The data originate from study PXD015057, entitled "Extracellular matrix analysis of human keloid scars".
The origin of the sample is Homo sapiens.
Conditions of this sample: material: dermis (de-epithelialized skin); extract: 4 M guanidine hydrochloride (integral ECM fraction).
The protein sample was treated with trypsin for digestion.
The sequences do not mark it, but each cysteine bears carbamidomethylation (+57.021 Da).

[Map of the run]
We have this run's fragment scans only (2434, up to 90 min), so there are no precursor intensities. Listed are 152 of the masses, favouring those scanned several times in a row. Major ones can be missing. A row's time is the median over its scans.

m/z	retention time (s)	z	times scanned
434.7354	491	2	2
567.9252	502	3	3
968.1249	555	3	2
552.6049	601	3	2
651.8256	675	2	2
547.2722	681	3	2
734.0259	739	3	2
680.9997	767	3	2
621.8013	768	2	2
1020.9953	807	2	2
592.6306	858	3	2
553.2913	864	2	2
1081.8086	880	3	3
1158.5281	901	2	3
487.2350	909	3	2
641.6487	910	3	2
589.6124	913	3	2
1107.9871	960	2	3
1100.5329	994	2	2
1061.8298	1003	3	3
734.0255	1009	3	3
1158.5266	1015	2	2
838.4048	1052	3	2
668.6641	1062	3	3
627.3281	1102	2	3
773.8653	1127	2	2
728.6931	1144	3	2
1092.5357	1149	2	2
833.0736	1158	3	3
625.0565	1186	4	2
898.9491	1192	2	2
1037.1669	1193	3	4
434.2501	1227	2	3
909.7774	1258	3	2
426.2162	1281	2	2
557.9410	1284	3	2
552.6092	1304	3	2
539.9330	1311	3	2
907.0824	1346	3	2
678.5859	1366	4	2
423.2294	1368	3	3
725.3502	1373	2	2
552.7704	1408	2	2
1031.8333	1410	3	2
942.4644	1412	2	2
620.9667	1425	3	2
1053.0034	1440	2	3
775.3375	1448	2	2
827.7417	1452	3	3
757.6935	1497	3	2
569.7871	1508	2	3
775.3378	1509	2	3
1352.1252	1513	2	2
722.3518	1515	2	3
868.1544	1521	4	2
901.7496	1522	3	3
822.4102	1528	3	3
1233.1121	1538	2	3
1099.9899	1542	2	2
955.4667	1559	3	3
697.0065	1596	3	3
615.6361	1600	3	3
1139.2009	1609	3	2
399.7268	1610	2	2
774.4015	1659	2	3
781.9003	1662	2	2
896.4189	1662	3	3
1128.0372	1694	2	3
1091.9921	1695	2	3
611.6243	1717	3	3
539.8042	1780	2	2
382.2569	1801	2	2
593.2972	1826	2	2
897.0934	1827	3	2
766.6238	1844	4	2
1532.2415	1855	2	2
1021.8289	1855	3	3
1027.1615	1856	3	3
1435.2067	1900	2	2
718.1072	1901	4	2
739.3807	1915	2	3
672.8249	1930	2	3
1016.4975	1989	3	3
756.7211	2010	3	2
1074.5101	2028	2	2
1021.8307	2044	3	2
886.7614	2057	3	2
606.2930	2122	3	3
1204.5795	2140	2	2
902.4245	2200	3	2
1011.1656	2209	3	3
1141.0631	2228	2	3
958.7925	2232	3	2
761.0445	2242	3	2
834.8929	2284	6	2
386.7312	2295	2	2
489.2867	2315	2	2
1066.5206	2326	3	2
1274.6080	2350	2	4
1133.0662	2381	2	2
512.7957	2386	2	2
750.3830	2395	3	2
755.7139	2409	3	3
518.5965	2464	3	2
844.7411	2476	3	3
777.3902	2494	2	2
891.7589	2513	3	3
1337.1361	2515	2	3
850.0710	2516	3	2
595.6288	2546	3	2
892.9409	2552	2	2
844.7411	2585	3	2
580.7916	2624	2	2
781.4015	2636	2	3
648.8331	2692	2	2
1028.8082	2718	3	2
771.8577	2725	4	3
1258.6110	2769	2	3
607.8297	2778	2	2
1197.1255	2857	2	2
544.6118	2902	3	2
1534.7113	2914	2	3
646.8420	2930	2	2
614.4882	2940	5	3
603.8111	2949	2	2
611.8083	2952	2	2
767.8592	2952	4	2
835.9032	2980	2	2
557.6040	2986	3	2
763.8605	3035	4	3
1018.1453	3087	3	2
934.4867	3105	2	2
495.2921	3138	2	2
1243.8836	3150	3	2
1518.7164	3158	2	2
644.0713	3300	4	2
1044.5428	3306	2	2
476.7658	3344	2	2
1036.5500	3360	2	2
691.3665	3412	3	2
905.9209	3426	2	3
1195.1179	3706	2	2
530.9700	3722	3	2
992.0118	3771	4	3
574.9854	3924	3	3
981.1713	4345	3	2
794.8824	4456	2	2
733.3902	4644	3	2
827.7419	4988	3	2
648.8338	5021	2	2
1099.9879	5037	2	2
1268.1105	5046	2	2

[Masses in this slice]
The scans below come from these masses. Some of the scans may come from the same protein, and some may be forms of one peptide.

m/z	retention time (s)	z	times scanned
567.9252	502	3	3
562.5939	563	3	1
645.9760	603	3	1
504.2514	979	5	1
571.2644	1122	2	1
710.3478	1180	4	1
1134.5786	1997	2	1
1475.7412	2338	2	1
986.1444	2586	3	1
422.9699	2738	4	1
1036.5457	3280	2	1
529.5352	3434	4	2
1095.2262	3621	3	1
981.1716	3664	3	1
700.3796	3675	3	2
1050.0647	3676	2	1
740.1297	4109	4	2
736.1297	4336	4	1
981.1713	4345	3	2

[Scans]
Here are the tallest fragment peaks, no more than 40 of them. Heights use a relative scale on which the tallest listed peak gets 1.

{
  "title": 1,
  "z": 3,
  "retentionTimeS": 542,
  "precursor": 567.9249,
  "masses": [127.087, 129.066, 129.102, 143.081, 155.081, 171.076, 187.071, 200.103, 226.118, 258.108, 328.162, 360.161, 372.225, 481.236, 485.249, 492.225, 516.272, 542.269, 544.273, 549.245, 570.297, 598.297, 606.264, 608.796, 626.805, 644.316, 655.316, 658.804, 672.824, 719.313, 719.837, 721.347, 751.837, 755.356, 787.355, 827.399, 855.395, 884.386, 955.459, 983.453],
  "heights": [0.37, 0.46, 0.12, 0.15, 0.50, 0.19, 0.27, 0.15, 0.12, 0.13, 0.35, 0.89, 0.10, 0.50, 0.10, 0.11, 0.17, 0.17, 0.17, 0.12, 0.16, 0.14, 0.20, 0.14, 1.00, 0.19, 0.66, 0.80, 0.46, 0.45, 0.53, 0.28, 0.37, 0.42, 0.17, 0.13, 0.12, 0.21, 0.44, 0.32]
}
Possible sequences:
* GAAGEP[+15.9949]GRDGVP[+15.9949]GGP[+15.9949]GM[+15.9949]R (confidence 35%)
* anything else (confidence 65%)
From: Collagen alpha-1(III) chain (COL3A1, P02461), if the peptide is right
Matched peaks: b2 129.066, b3 200.103, AGE internal 258.108, y7-CH4SO++ 328.162, y7++ 360.161, y5-CH4SO 485.249, y4 492.225, y6-CH4SO 542.269, y5 549.245, P[+15.9949]GRDGV internal 598.297, y6 606.264, y13-CH4SO++ 626.805, y7-CH4SO 655.316, y13++ 658.804, y7 719.313, y15-CH4SO++ 719.837, y15++ 751.837, y16-CH4SO++ 755.356, y16++ 787.355, b10 884.386, a11 955.459, b11 983.453

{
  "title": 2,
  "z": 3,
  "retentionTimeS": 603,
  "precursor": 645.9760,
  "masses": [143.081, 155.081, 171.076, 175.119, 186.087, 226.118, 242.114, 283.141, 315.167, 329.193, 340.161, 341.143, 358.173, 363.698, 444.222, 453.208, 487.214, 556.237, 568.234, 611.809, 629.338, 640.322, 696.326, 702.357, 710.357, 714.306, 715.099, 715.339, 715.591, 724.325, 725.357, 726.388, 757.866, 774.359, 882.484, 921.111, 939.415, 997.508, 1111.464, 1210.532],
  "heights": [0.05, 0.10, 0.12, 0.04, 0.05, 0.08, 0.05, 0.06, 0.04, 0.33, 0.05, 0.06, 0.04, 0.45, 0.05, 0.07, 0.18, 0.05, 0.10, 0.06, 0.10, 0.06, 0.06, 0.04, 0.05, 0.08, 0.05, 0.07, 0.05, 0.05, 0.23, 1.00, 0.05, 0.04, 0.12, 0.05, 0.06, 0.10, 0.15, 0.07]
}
Possible sequences:
* GDKGEP[+15.9949]GGPGADGVPGKDGPR (confidence 75%)
* anything else (confidence 25%)
From: Collagen alpha-1(III) chain (COL3A1, P02461), if the peptide is right
Matched peaks: GP internal 155.081, b4-NH3++ 171.076, y1 175.119, PGA internal 226.118, b3-H2O 283.141, KGE internal 315.167, y3 329.193, b4-H2O 340.161, b4-NH3 341.143, b4 358.173, y7++ 363.698, y4 444.222, P[+15.9949]GGPGA internal 453.208, b5 487.214, b13++ 556.237, y13++ 611.809, y6 629.338, y14++ 640.322, b8 714.306, y16++ 725.357, y7 726.388, y9 882.484, b11 939.415, y10 997.508, b13 1111.464, b14 1210.532

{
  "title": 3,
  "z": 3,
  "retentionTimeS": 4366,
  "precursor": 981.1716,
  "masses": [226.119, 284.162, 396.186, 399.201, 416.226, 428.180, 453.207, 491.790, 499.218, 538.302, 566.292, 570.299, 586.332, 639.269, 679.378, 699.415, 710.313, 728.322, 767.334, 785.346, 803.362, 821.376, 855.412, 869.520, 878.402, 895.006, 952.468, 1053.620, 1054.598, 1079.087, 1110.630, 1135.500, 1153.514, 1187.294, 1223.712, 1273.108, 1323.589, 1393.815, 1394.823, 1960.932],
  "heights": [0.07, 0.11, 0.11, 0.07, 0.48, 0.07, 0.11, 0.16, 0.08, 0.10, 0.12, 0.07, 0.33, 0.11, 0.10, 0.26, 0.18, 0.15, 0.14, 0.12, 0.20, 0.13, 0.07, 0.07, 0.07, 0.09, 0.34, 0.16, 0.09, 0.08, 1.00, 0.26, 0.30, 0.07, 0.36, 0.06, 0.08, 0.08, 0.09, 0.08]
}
Possible sequences:
* GPSGEAGTAGPP[+15.9949]GTP[+15.9949]GPQGLLGAP[+15.9949]GILGLPGSR (confidence 35%)
* anything else (confidence 65%)
From: Collagen alpha-2(I) chain (COL1A2, P08123), if the peptide is right
Matched peaks: PQ internal 226.119, P[+15.9949]GI internal 284.162, P[+15.9949]GPQ internal 396.186, y4-NH3 399.201, y4 416.226, b5 428.180, P[+15.9949]GPQG internal 453.207, y10++ 491.790, b6 499.218, P[+15.9949]GPQGL internal 566.292, y6 586.332, b8-H2O 639.269, y7 699.415, b9-H2O 710.313, b9 728.322, b10-H2O 767.334, b10 785.346, y9 869.520, y19++ 895.006, y11 1053.620, y23++ 1079.087, y12 1110.630, b14-H2O 1135.500, b14 1153.514, y13 1223.712, b16 1323.589, y15 1393.815, y15 13C 1394.823

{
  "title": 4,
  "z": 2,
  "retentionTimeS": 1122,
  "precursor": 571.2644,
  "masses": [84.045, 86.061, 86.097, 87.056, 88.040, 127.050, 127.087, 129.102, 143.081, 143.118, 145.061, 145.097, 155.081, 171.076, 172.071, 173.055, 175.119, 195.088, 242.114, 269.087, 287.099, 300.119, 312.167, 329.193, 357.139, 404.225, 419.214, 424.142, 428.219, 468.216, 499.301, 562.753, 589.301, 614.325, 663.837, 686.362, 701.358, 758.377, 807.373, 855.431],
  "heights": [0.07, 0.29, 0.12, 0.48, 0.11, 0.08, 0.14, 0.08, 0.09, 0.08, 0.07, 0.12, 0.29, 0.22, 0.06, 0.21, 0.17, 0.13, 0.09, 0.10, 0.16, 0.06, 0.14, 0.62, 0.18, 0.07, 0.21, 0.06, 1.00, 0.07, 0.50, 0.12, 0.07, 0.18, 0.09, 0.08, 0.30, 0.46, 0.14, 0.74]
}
Possible sequences:
* DGNPGSDGLPGR (confidence 99%)
From: Collagen alpha-1(III) chain (COL3A1, P02461)
Matched peaks: imm(L/I) 86.097, imm(N) 87.056, a1 88.040, PG-CO internal 127.087, a2 145.061, PG internal 155.081, GN internal 172.071, b2 173.055, y1 175.119, PGS internal 242.114, b3-H2O 269.087, b3 287.099, y3-NH3 312.167, y3 329.193, PGSD internal 357.139, y9-H2O++ 419.214, b5-NH3 424.142, y9++ 428.219, y5 499.301, parent-NH3++ 562.753, y6 614.325, y7 701.358, y8 758.377, y9 855.431

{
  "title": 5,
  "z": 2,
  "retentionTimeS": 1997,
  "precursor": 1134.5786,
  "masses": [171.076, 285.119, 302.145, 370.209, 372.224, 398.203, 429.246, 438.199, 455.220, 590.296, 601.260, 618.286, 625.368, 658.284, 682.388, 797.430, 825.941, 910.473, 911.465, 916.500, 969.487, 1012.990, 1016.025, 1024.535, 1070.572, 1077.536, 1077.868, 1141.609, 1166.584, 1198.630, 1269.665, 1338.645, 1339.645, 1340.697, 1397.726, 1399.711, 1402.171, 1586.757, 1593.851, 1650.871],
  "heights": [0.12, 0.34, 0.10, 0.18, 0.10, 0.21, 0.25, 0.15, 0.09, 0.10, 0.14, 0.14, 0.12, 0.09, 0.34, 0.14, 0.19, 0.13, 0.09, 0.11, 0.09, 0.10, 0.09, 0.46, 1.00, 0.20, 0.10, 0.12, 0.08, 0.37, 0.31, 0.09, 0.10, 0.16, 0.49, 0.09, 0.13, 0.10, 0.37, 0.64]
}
Possible sequences:
* GYP[+15.9949]GNIGPVGAAGAPGPHGPVGPAGK (confidence 70%)
* anything else (confidence 30%)
From: Collagen alpha-2(I) chain (COL1A2, P08123), if the peptide is right
Matched peaks: P[+15.9949]G internal 171.076, P[+15.9949]GN internal 285.119, y4 372.224, P[+15.9949]GNI internal 398.203, y5 429.246, a6 590.296, b6-NH3 601.260, b6 618.286, y7 625.368, b7-NH3 658.284, y8 682.388, y19++ 797.430, y20++ 825.941, b21-H2O++ 911.465, y10 916.500, y24-NH3++ 1016.025, y24++ 1024.535, y12 1070.572, y13 1141.609, y14 1198.630, y15 1269.665, y16 1340.697, y17 1397.726, b18 1586.757, y19 1593.851, y20 1650.871

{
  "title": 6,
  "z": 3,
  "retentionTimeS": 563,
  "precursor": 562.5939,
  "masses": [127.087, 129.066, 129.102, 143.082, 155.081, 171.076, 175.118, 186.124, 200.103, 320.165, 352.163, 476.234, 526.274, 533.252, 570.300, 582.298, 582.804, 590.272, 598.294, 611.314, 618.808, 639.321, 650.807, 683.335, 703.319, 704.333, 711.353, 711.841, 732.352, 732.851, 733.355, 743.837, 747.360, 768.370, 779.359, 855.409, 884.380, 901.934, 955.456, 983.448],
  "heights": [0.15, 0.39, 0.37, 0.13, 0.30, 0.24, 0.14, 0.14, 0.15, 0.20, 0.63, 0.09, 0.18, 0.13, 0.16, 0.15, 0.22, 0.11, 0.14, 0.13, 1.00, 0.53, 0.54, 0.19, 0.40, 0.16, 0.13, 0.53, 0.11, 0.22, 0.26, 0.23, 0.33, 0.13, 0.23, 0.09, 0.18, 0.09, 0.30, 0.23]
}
Possible sequences:
* GAAGEP[+15.9949]GRDGVP[+15.9949]GGP[+15.9949]GMR (confidence 70%)
* anything else (confidence 30%)
From: Collagen alpha-1(III) chain (COL3A1, P02461), if the peptide is right
Matched peaks: b2 129.066, y1 175.118, b3 200.103, y7++ 352.163, y4 476.234, y5 533.252, y6 590.272, P[+15.9949]GRDGV internal 598.294, y13++ 650.807, y7 703.319, y15++ 743.837, y16++ 779.359, b10 884.380, a11 955.456, b11 983.448

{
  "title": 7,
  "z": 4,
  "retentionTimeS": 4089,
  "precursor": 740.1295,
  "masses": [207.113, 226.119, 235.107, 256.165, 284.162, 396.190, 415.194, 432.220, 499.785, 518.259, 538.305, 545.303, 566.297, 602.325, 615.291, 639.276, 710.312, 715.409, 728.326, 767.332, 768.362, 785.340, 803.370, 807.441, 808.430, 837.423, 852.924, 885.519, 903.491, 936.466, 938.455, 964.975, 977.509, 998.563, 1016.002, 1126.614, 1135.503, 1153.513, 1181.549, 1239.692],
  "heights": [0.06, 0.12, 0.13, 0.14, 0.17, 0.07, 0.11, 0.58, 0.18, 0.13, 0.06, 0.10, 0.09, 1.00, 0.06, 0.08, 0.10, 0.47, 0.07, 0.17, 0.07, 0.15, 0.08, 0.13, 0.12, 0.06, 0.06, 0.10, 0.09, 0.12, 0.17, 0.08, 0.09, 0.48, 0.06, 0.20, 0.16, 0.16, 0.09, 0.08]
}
Possible sequences:
* GPSGEAGTAGPP[+15.9949]GTP[+15.9949]GPQGLLGAP[+15.9949]GILGLP[+15.9949]GSR (confidence 35%)
* anything else (confidence 65%)
From: Collagen alpha-2(I) chain (COL1A2, P08123), if the peptide is right
Matched peaks: PQ internal 226.119, P[+15.9949]GI internal 284.162, P[+15.9949]GPQ internal 396.190, y4-NH3 415.194, y4 432.220, y10++ 499.785, y5 545.303, y6 602.325, b8-H2O 639.276, b9-H2O 710.312, y7 715.409, b9 728.326, b10-H2O 767.332, b10 785.340, y9 885.519, y10 998.563, y12 1126.614, b14-H2O 1135.503, b14 1153.513, y13 1239.692

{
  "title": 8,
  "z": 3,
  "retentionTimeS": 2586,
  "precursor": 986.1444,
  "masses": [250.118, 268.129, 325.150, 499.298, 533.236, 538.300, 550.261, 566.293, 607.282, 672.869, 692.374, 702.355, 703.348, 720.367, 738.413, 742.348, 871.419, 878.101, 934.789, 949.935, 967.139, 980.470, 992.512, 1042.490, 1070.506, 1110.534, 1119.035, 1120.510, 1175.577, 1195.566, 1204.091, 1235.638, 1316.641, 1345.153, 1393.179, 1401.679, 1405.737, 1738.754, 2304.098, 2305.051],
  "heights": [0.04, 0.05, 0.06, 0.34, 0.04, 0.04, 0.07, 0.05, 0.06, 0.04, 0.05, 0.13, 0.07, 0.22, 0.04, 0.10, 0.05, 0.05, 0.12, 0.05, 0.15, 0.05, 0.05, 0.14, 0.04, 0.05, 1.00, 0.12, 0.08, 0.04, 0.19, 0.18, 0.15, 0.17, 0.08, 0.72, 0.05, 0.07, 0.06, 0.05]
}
Possible sequences:
* GPP[+15.9949]GPQGLPGLAGTAGEP[+15.9949]GRDGNP[+15.9949]GSDGLPGR (confidence 40%)
* anything else (confidence 60%)
From: Collagen alpha-1(III) chain (COL3A1, P02461), if the peptide is right
Matched peaks: b3-H2O 250.118, b3 268.129, b4 325.150, y5 499.298, b6-NH3 533.236, b6 550.261, P[+15.9949]GPQGL internal 566.293, b7 607.282, a8 692.374, b8-H2O 702.355, b8-NH3 703.348, b8 720.367, y15++ 742.348, y9 871.419, y30+++ 934.789, y20++ 949.935, y31+++ 967.139, parent-NH3+++ 980.470, y11 1042.490, y23++ 1070.506, y24-NH3++ 1110.534, y24++ 1119.035, y25++ 1175.577, y26-NH3++ 1195.566, y26++ 1204.091, y28++ 1316.641, y29++ 1345.153, y30-NH3++ 1393.179, y30++ 1401.679

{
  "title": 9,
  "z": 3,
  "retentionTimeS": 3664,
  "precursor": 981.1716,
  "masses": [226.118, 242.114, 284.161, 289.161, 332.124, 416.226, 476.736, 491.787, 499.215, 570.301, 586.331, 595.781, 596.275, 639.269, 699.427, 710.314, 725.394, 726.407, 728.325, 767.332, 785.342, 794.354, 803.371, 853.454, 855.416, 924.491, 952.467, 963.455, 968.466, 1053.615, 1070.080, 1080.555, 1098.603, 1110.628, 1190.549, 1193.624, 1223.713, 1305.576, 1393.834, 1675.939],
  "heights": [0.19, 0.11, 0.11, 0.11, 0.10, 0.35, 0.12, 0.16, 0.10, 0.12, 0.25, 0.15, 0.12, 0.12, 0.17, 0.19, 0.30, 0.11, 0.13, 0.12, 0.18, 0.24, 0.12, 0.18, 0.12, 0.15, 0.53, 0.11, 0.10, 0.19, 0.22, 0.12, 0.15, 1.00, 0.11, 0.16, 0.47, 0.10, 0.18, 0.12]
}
Possible sequences:
* GPSGEAGTAGPP[+15.9949]GTP[+15.9949]GPQGLLGAP[+15.9949]GILGLPGSR (confidence 35%)
* anything else (confidence 65%)
From: Collagen alpha-2(I) chain (COL1A2, P08123), if the peptide is right
Matched peaks: PQ internal 226.118, b3 242.114, P[+15.9949]GI internal 284.161, y4 416.226, y10++ 491.787, b6 499.215, y6 586.331, b8-H2O 639.269, b9-H2O 710.314, b9 728.325, b10-H2O 767.332, b10 785.342, y11 1053.615, y23-H2O++ 1070.080, y24-H2O++ 1098.603, y12 1110.628, y13 1223.713, b16-H2O 1305.576, y15 1393.834, y18 1675.939

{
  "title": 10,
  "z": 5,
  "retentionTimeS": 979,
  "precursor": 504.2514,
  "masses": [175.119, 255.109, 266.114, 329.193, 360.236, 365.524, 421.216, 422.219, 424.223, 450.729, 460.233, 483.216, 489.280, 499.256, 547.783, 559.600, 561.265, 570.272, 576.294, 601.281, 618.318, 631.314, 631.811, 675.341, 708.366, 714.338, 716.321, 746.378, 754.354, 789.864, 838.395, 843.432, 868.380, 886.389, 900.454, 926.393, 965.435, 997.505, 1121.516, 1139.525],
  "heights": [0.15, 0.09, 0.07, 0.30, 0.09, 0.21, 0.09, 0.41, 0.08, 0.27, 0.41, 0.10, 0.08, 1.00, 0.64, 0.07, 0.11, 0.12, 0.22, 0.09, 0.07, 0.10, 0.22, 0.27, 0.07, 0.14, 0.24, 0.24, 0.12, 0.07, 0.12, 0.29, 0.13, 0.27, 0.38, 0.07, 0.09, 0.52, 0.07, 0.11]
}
Possible sequences:
* GETGAPGLKGENGLPGENGAPGPMGPR (confidence 60%)
* anything else (confidence 40%)
From: Collagen alpha-1(III) chain (COL3A1, P02461), if the peptide is right
Matched peaks: y1 175.119, y3 329.193, y4 460.233, b11++ 499.256, y12-H2O++ 561.265, y12++ 570.272, y14++ 675.341, b11 997.505, y12-H2O 1121.516, y12 1139.525

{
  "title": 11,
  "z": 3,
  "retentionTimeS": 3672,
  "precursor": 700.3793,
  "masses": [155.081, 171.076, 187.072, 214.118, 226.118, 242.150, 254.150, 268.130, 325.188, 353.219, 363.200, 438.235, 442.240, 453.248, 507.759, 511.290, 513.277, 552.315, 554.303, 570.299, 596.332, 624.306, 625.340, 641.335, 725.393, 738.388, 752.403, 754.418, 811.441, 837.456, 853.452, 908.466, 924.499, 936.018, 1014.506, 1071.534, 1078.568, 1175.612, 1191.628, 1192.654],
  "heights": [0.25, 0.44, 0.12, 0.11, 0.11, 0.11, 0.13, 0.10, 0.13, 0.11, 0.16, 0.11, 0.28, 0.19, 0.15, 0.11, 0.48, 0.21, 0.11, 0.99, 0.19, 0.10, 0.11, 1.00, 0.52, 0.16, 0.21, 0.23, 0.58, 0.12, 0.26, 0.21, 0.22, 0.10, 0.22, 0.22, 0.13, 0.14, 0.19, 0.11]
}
Possible sequences:
* GLPGVAGAVGEP[+15.9949]GPLGIAGPP[+15.9949]GAR (confidence 35%)
* anything else (confidence 65%)
From: Collagen alpha-2(I) chain (COL1A2, P08123), if the peptide is right
Matched peaks: PG internal 155.081, P[+15.9949]G internal 171.076, GE internal 187.072, AGP internal 226.118, GIA internal 242.150, PGV internal 254.150, P[+15.9949]GP internal 268.130, b4 325.188, P[+15.9949]GPLG internal 438.235, PGVAGA internal 453.248, y11++ 511.290, y5 513.277, b7 552.315, y6 570.299, y13++ 596.332, y7-NH3 624.306, y7 641.335, y8 754.418, y9 811.441, b11 908.466, b13 1078.568, b14 1175.612, y13 1191.628

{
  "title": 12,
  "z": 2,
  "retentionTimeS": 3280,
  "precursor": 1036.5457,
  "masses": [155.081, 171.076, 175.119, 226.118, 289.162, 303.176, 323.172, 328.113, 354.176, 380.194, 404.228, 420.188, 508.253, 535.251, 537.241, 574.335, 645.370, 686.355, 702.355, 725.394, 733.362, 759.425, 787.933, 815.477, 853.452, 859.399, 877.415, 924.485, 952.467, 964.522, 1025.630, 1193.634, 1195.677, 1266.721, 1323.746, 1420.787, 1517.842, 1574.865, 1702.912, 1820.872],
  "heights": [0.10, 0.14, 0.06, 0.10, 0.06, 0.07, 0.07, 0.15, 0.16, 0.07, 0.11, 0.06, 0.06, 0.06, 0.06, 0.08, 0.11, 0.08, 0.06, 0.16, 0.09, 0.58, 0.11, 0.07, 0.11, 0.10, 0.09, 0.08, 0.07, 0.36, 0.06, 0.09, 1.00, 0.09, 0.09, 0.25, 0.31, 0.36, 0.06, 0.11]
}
Possible sequences:
* GSPGAQGPPGAP[+15.9949]GPLGIAGITGAR (confidence 65%)
* anything else (confidence 35%)
From: Collagen alpha-1(III) chain (COL3A1, P02461), if the peptide is right
Matched peaks: PG internal 155.081, P[+15.9949]G internal 171.076, y1 175.119, PGA internal 226.118, y3 303.176, PPGA internal 323.172, PGAQ internal 354.176, QGPP internal 380.194, y4 404.228, PGAQGP internal 508.253, b7-H2O 537.241, y6 574.335, y7 645.370, y17++ 759.425, y18++ 787.933, y9 815.477, b11-H2O 859.399, b11 877.415, y22++ 964.522, y11 1025.630, y13 1195.677, y14 1266.721, y15 1323.746, y16 1420.787, y17 1517.842, y18 1574.865, y19 1702.912

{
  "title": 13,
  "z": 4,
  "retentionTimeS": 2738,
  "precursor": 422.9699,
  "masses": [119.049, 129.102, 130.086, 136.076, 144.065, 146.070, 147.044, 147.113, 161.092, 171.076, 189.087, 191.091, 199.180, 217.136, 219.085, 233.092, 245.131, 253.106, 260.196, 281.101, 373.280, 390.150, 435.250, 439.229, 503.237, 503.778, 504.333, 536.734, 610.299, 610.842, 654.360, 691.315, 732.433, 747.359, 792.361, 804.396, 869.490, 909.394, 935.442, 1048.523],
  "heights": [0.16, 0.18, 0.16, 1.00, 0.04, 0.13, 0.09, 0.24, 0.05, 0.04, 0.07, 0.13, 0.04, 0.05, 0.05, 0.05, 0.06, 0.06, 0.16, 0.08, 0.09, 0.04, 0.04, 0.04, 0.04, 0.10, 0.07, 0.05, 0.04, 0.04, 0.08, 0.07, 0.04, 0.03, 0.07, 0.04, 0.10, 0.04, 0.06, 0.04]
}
Possible sequences:
* YN[+0.9840]TSTLHHDIMLLK picked at isotope +2 (confidence 90%)
From: Chymase (CMA1, P23946)
Matched peaks: y1-H2O 129.102, y1-NH3 130.086, imm(Y) 136.076, y1 147.113, TS-CO internal 161.092, TS-H2O internal 171.076, TS internal 189.087, IM-CO internal 217.136, IM internal 245.131, y2 260.196, y3 373.280, HHD internal 390.150, y7++ 435.250, STLH internal 439.229, LHHD internal 503.237, y8++ 503.778, y10++ 610.842, y11++ 654.360, y6 732.433, y7 869.490

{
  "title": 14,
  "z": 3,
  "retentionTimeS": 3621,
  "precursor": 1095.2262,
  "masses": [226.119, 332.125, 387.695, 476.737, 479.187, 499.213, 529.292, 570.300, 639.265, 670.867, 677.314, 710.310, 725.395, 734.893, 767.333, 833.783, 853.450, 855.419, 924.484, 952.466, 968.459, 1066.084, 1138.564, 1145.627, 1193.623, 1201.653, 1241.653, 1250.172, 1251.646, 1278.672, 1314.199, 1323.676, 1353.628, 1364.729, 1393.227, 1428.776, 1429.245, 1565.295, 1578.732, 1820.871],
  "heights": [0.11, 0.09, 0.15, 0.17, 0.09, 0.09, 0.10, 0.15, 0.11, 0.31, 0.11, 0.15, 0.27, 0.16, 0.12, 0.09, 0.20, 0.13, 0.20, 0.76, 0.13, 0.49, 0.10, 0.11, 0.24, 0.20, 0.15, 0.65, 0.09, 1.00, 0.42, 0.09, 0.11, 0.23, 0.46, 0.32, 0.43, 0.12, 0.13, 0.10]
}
Possible sequences:
* GPSGEAGTAGPP[+15.9949]GTPGPQGLLGAP[+15.9949]GILGLP[+15.9949]GSRGER (confidence 40%)
* anything else (confidence 60%)
From: Collagen alpha-2(I) chain (COL1A2, P08123), if the peptide is right
Matched peaks: PQ internal 226.119, y7++ 387.695, b6 499.213, y10++ 529.292, b8-H2O 639.265, y13++ 670.867, b9-H2O 710.310, y15++ 734.893, b10-H2O 767.333, y22++ 1066.084, y25++ 1201.653, y26-NH3++ 1241.653, y26++ 1250.172, y27++ 1278.672, y28++ 1314.199, y29++ 1364.729, y30++ 1393.227, y31++ 1428.776, y34++ 1565.295

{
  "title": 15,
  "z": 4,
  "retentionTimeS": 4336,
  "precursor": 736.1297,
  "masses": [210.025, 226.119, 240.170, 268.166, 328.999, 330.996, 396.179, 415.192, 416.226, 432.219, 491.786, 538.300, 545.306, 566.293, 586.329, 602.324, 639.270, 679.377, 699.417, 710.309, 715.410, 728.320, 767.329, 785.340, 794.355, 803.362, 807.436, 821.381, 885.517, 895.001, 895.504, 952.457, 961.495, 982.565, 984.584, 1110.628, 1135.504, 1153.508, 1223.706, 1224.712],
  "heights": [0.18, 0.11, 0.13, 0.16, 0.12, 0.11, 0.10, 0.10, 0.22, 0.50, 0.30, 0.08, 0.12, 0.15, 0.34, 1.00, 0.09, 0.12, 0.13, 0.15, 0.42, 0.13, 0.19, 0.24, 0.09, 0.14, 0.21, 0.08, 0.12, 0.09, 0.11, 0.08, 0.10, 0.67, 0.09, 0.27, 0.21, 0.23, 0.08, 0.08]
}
Possible sequences:
* GPSGEAGTAGPP[+15.9949]GTP[+15.9949]GPQGLLGAPGILGLP[+15.9949]GSR (confidence 35%)
* anything else (confidence 65%)
From: Collagen alpha-2(I) chain (COL1A2, P08123), if the peptide is right
Matched peaks: PQ internal 226.119, PGI internal 268.166, y4-NH3 415.192, y4 432.219, y10++ 491.786, y5 545.306, P[+15.9949]GPQGL internal 566.293, y6 602.324, b8-H2O 639.270, b9-H2O 710.309, y7 715.410, b9 728.320, b10-H2O 767.329, b10 785.340, y9 885.517, y19++ 895.001, y19++ 13C 895.504, y10 982.565, y12 1110.628, b14-H2O 1135.504, b14 1153.508, y13 1223.706, y13 13C 1224.712

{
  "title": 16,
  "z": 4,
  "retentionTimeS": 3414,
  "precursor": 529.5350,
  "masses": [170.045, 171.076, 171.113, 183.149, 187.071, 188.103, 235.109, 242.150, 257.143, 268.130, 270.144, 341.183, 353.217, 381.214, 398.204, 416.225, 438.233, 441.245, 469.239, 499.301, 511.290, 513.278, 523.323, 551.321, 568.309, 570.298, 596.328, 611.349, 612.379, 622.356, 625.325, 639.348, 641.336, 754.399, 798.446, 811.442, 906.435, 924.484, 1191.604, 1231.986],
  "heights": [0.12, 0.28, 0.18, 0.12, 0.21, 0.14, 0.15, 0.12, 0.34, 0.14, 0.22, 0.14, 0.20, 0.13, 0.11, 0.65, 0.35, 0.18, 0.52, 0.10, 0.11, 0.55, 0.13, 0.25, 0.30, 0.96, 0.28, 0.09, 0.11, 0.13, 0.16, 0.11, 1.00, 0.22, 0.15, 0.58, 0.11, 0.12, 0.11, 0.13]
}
Possible sequences:
* GLP[+15.9949]GVAGAVGEP[+15.9949]GPLGIAGPP[+15.9949]GAR (confidence 65%)
* anything else (confidence 35%)
From: Collagen alpha-2(I) chain (COL1A2, P08123), if the peptide is right
Matched peaks: P[+15.9949]G internal 171.076, b2 171.113, GE internal 187.071, GIA internal 242.150, y5++ 257.143, P[+15.9949]GP internal 268.130, P[+15.9949]GV internal 270.144, b4 341.183, P[+15.9949]GPL internal 381.214, P[+15.9949]GVAG internal 398.204, y4 416.225, P[+15.9949]GPLG internal 438.233, P[+15.9949]GVAGA internal 469.239, b6 511.290, y5 513.278, P[+15.9949]GPLGI internal 551.321, b7 568.309, y6 570.298, y13++ 596.328, a8 611.349, b8 639.348, y7 641.336, y9 811.442, b11 924.484, b14 1191.604

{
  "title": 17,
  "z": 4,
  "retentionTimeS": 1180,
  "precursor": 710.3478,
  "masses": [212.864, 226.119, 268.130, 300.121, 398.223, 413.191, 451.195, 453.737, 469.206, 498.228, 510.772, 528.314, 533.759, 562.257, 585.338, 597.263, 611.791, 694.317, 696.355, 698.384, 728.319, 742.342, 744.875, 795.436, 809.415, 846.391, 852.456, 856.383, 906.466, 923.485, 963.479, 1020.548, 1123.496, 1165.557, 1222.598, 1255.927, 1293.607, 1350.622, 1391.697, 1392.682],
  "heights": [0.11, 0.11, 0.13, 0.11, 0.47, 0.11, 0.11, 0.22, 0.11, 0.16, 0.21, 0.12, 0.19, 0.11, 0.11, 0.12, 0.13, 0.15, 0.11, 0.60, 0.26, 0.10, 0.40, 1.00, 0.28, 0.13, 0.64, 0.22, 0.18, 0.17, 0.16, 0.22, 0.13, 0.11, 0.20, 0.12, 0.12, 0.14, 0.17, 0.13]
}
Possible sequences:
* GAP[+15.9949]GEKGEGGPP[+15.9949]GVAGPP[+15.9949]GGSGPAGPP[+15.9949]GPQGVK (confidence 35%)
* anything else (confidence 65%)
From: Collagen alpha-1(III) chain (COL3A1, P02461), if the peptide is right
Matched peaks: PQ internal 226.119, GPP[+15.9949] internal 268.130, P[+15.9949]GE internal 300.121, y8++ 398.223, y10-NH3++ 453.737, PP[+15.9949]GGSG internal 469.206, y11++ 510.772, y5 528.314, b13++ 562.257, y6 585.338, b14++ 611.791, y16++ 696.355, y7 698.384, b8 742.342, y17++ 744.875, y8 795.436, y9 852.456, b10 856.383, y10-NH3 906.466, y10 923.485, y11 1020.548, b13 1123.496, b15 1293.607, b16 1350.622, y16 1391.697

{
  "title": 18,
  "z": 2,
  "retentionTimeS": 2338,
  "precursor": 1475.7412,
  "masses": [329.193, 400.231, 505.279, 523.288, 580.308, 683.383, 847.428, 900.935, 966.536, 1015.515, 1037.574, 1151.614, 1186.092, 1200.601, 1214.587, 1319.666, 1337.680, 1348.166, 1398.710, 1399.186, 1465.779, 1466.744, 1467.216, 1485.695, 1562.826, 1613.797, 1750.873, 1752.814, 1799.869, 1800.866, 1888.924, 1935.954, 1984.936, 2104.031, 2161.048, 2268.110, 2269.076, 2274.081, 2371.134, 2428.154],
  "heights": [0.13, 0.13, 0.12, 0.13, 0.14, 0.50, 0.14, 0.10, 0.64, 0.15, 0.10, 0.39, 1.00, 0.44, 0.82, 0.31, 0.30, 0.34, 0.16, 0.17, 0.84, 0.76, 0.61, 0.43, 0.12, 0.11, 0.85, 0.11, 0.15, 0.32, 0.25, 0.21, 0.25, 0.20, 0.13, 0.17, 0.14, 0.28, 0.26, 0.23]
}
Possible sequences:
* GPTGPIGPP[+15.9949]GPAGQP[+15.9949]GDKGEGGAP[+15.9949]GLP[+15.9949]GIAGPR (confidence 70%)
* anything else (confidence 30%)
From: Collagen alpha-1(III) chain (COL3A1, P02461), if the peptide is right
Matched peaks: y3 329.193, y4 400.231, b6-H2O 505.279, b6 523.288, b7 580.308, y7 683.383, b10 847.428, y10 966.536, b12 1015.515, y11 1037.574, y13 1151.614, y26++ 1186.092, b14 1200.601, y27++ 1214.587, y29++ 1319.666, y15 1337.680, y30++ 1348.166, y31++ 1398.710, y16 1465.779, parent-H2O++ 1466.744, parent-NH3++ 1467.216, b17 1485.695, b18 1613.797, y19 1750.873, b20 1799.869, b20 13C 1800.866, y21 1935.954, b23 1984.936, y23 2104.031, y24 2161.048, b26 2268.110, y25 2274.081, y26 2371.134, y27 2428.154

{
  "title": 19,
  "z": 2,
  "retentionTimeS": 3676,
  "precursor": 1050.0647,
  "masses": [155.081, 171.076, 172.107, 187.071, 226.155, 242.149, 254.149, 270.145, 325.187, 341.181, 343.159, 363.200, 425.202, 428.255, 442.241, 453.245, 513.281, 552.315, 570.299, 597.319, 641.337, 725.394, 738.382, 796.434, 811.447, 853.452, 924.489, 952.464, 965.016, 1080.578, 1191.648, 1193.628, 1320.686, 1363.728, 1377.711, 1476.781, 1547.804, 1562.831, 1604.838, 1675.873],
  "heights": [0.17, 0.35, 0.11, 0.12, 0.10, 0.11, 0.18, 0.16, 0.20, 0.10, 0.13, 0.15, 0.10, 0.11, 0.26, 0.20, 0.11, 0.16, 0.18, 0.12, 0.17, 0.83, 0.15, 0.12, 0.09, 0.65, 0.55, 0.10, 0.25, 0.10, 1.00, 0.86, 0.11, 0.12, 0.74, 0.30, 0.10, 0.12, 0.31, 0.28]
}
Possible sequences:
* GLPGVAGAVGEP[+15.9949]GPLGIAGPP[+15.9949]GAR (confidence 65%)
* anything else (confidence 35%)
From: Collagen alpha-2(I) chain (COL1A2, P08123), if the peptide is right
Matched peaks: GIA internal 242.149, PGV internal 254.149, b4 325.187, PGVAGA internal 453.245, y5 513.281, b7 552.315, y6 570.299, y7 641.337, y9 811.447, y22++ 965.016, y13 1191.648, y14 1320.686, y15 1377.711, y16 1476.781, y17 1547.804, y18 1604.838, y19 1675.873

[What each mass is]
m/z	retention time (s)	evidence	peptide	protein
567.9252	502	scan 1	GAAGEP[+15.9949]GRDGVP[+15.9949]GGP[+15.9949]GM[+15.9949]R (only a guess)	COL3A1, if the peptide is right
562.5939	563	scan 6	GAAGEP[+15.9949]GRDGVP[+15.9949]GGP[+15.9949]GMR (uncertain)	COL3A1, if the peptide is right
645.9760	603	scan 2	GDKGEP[+15.9949]GGPGADGVPGKDGPR (uncertain)	COL3A1, if the peptide is right
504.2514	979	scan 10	GETGAPGLKGENGLPGENGAPGPMGPR (uncertain)	COL3A1, if the peptide is right
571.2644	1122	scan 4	DGNPGSDGLPGR	COL3A1
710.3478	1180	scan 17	GAP[+15.9949]GEKGEGGPP[+15.9949]GVAGPP[+15.9949]GGSGPAGPP[+15.9949]GPQGVK (only a guess)	COL3A1, if the peptide is right
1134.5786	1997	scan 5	GYP[+15.9949]GNIGPVGAAGAPGPHGPVGPAGK (uncertain)	COL1A2, if the peptide is right
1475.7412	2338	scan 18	GPTGPIGPP[+15.9949]GPAGQP[+15.9949]GDKGEGGAP[+15.9949]GLP[+15.9949]GIAGPR (uncertain)	COL3A1, if the peptide is right
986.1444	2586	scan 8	GPP[+15.9949]GPQGLPGLAGTAGEP[+15.9949]GRDGNP[+15.9949]GSDGLPGR (only a guess)	COL3A1, if the peptide is right
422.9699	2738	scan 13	YN[+0.9840]TSTLHHDIMLLK picked at isotope +2	CMA1
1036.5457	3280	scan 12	GSPGAQGPPGAP[+15.9949]GPLGIAGITGAR (uncertain)	COL3A1, if the peptide is right
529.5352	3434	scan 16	GLP[+15.9949]GVAGAVGEP[+15.9949]GPLGIAGPP[+15.9949]GAR (uncertain)	COL1A2, if the peptide is right
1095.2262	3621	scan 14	GPSGEAGTAGPP[+15.9949]GTPGPQGLLGAP[+15.9949]GILGLP[+15.9949]GSRGER (only a guess)	COL1A2, if the peptide is right
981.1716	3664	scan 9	GPSGEAGTAGPP[+15.9949]GTP[+15.9949]GPQGLLGAP[+15.9949]GILGLPGSR (only a guess)	COL1A2, if the peptide is right
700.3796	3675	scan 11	GLPGVAGAVGEP[+15.9949]GPLGIAGPP[+15.9949]GAR (only a guess)	COL1A2, if the peptide is right
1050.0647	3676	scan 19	GLPGVAGAVGEP[+15.9949]GPLGIAGPP[+15.9949]GAR (uncertain)	COL1A2, if the peptide is right
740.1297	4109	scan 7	GPSGEAGTAGPP[+15.9949]GTP[+15.9949]GPQGLLGAP[+15.9949]GILGLP[+15.9949]GSR (only a guess)	COL1A2, if the peptide is right
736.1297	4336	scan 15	GPSGEAGTAGPP[+15.9949]GTP[+15.9949]GPQGLLGAPGILGLP[+15.9949]GSR (only a guess)	COL1A2, if the peptide is right
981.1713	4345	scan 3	GPSGEAGTAGPP[+15.9949]GTP[+15.9949]GPQGLLGAP[+15.9949]GILGLPGSR (only a guess)	COL1A2, if the peptide is right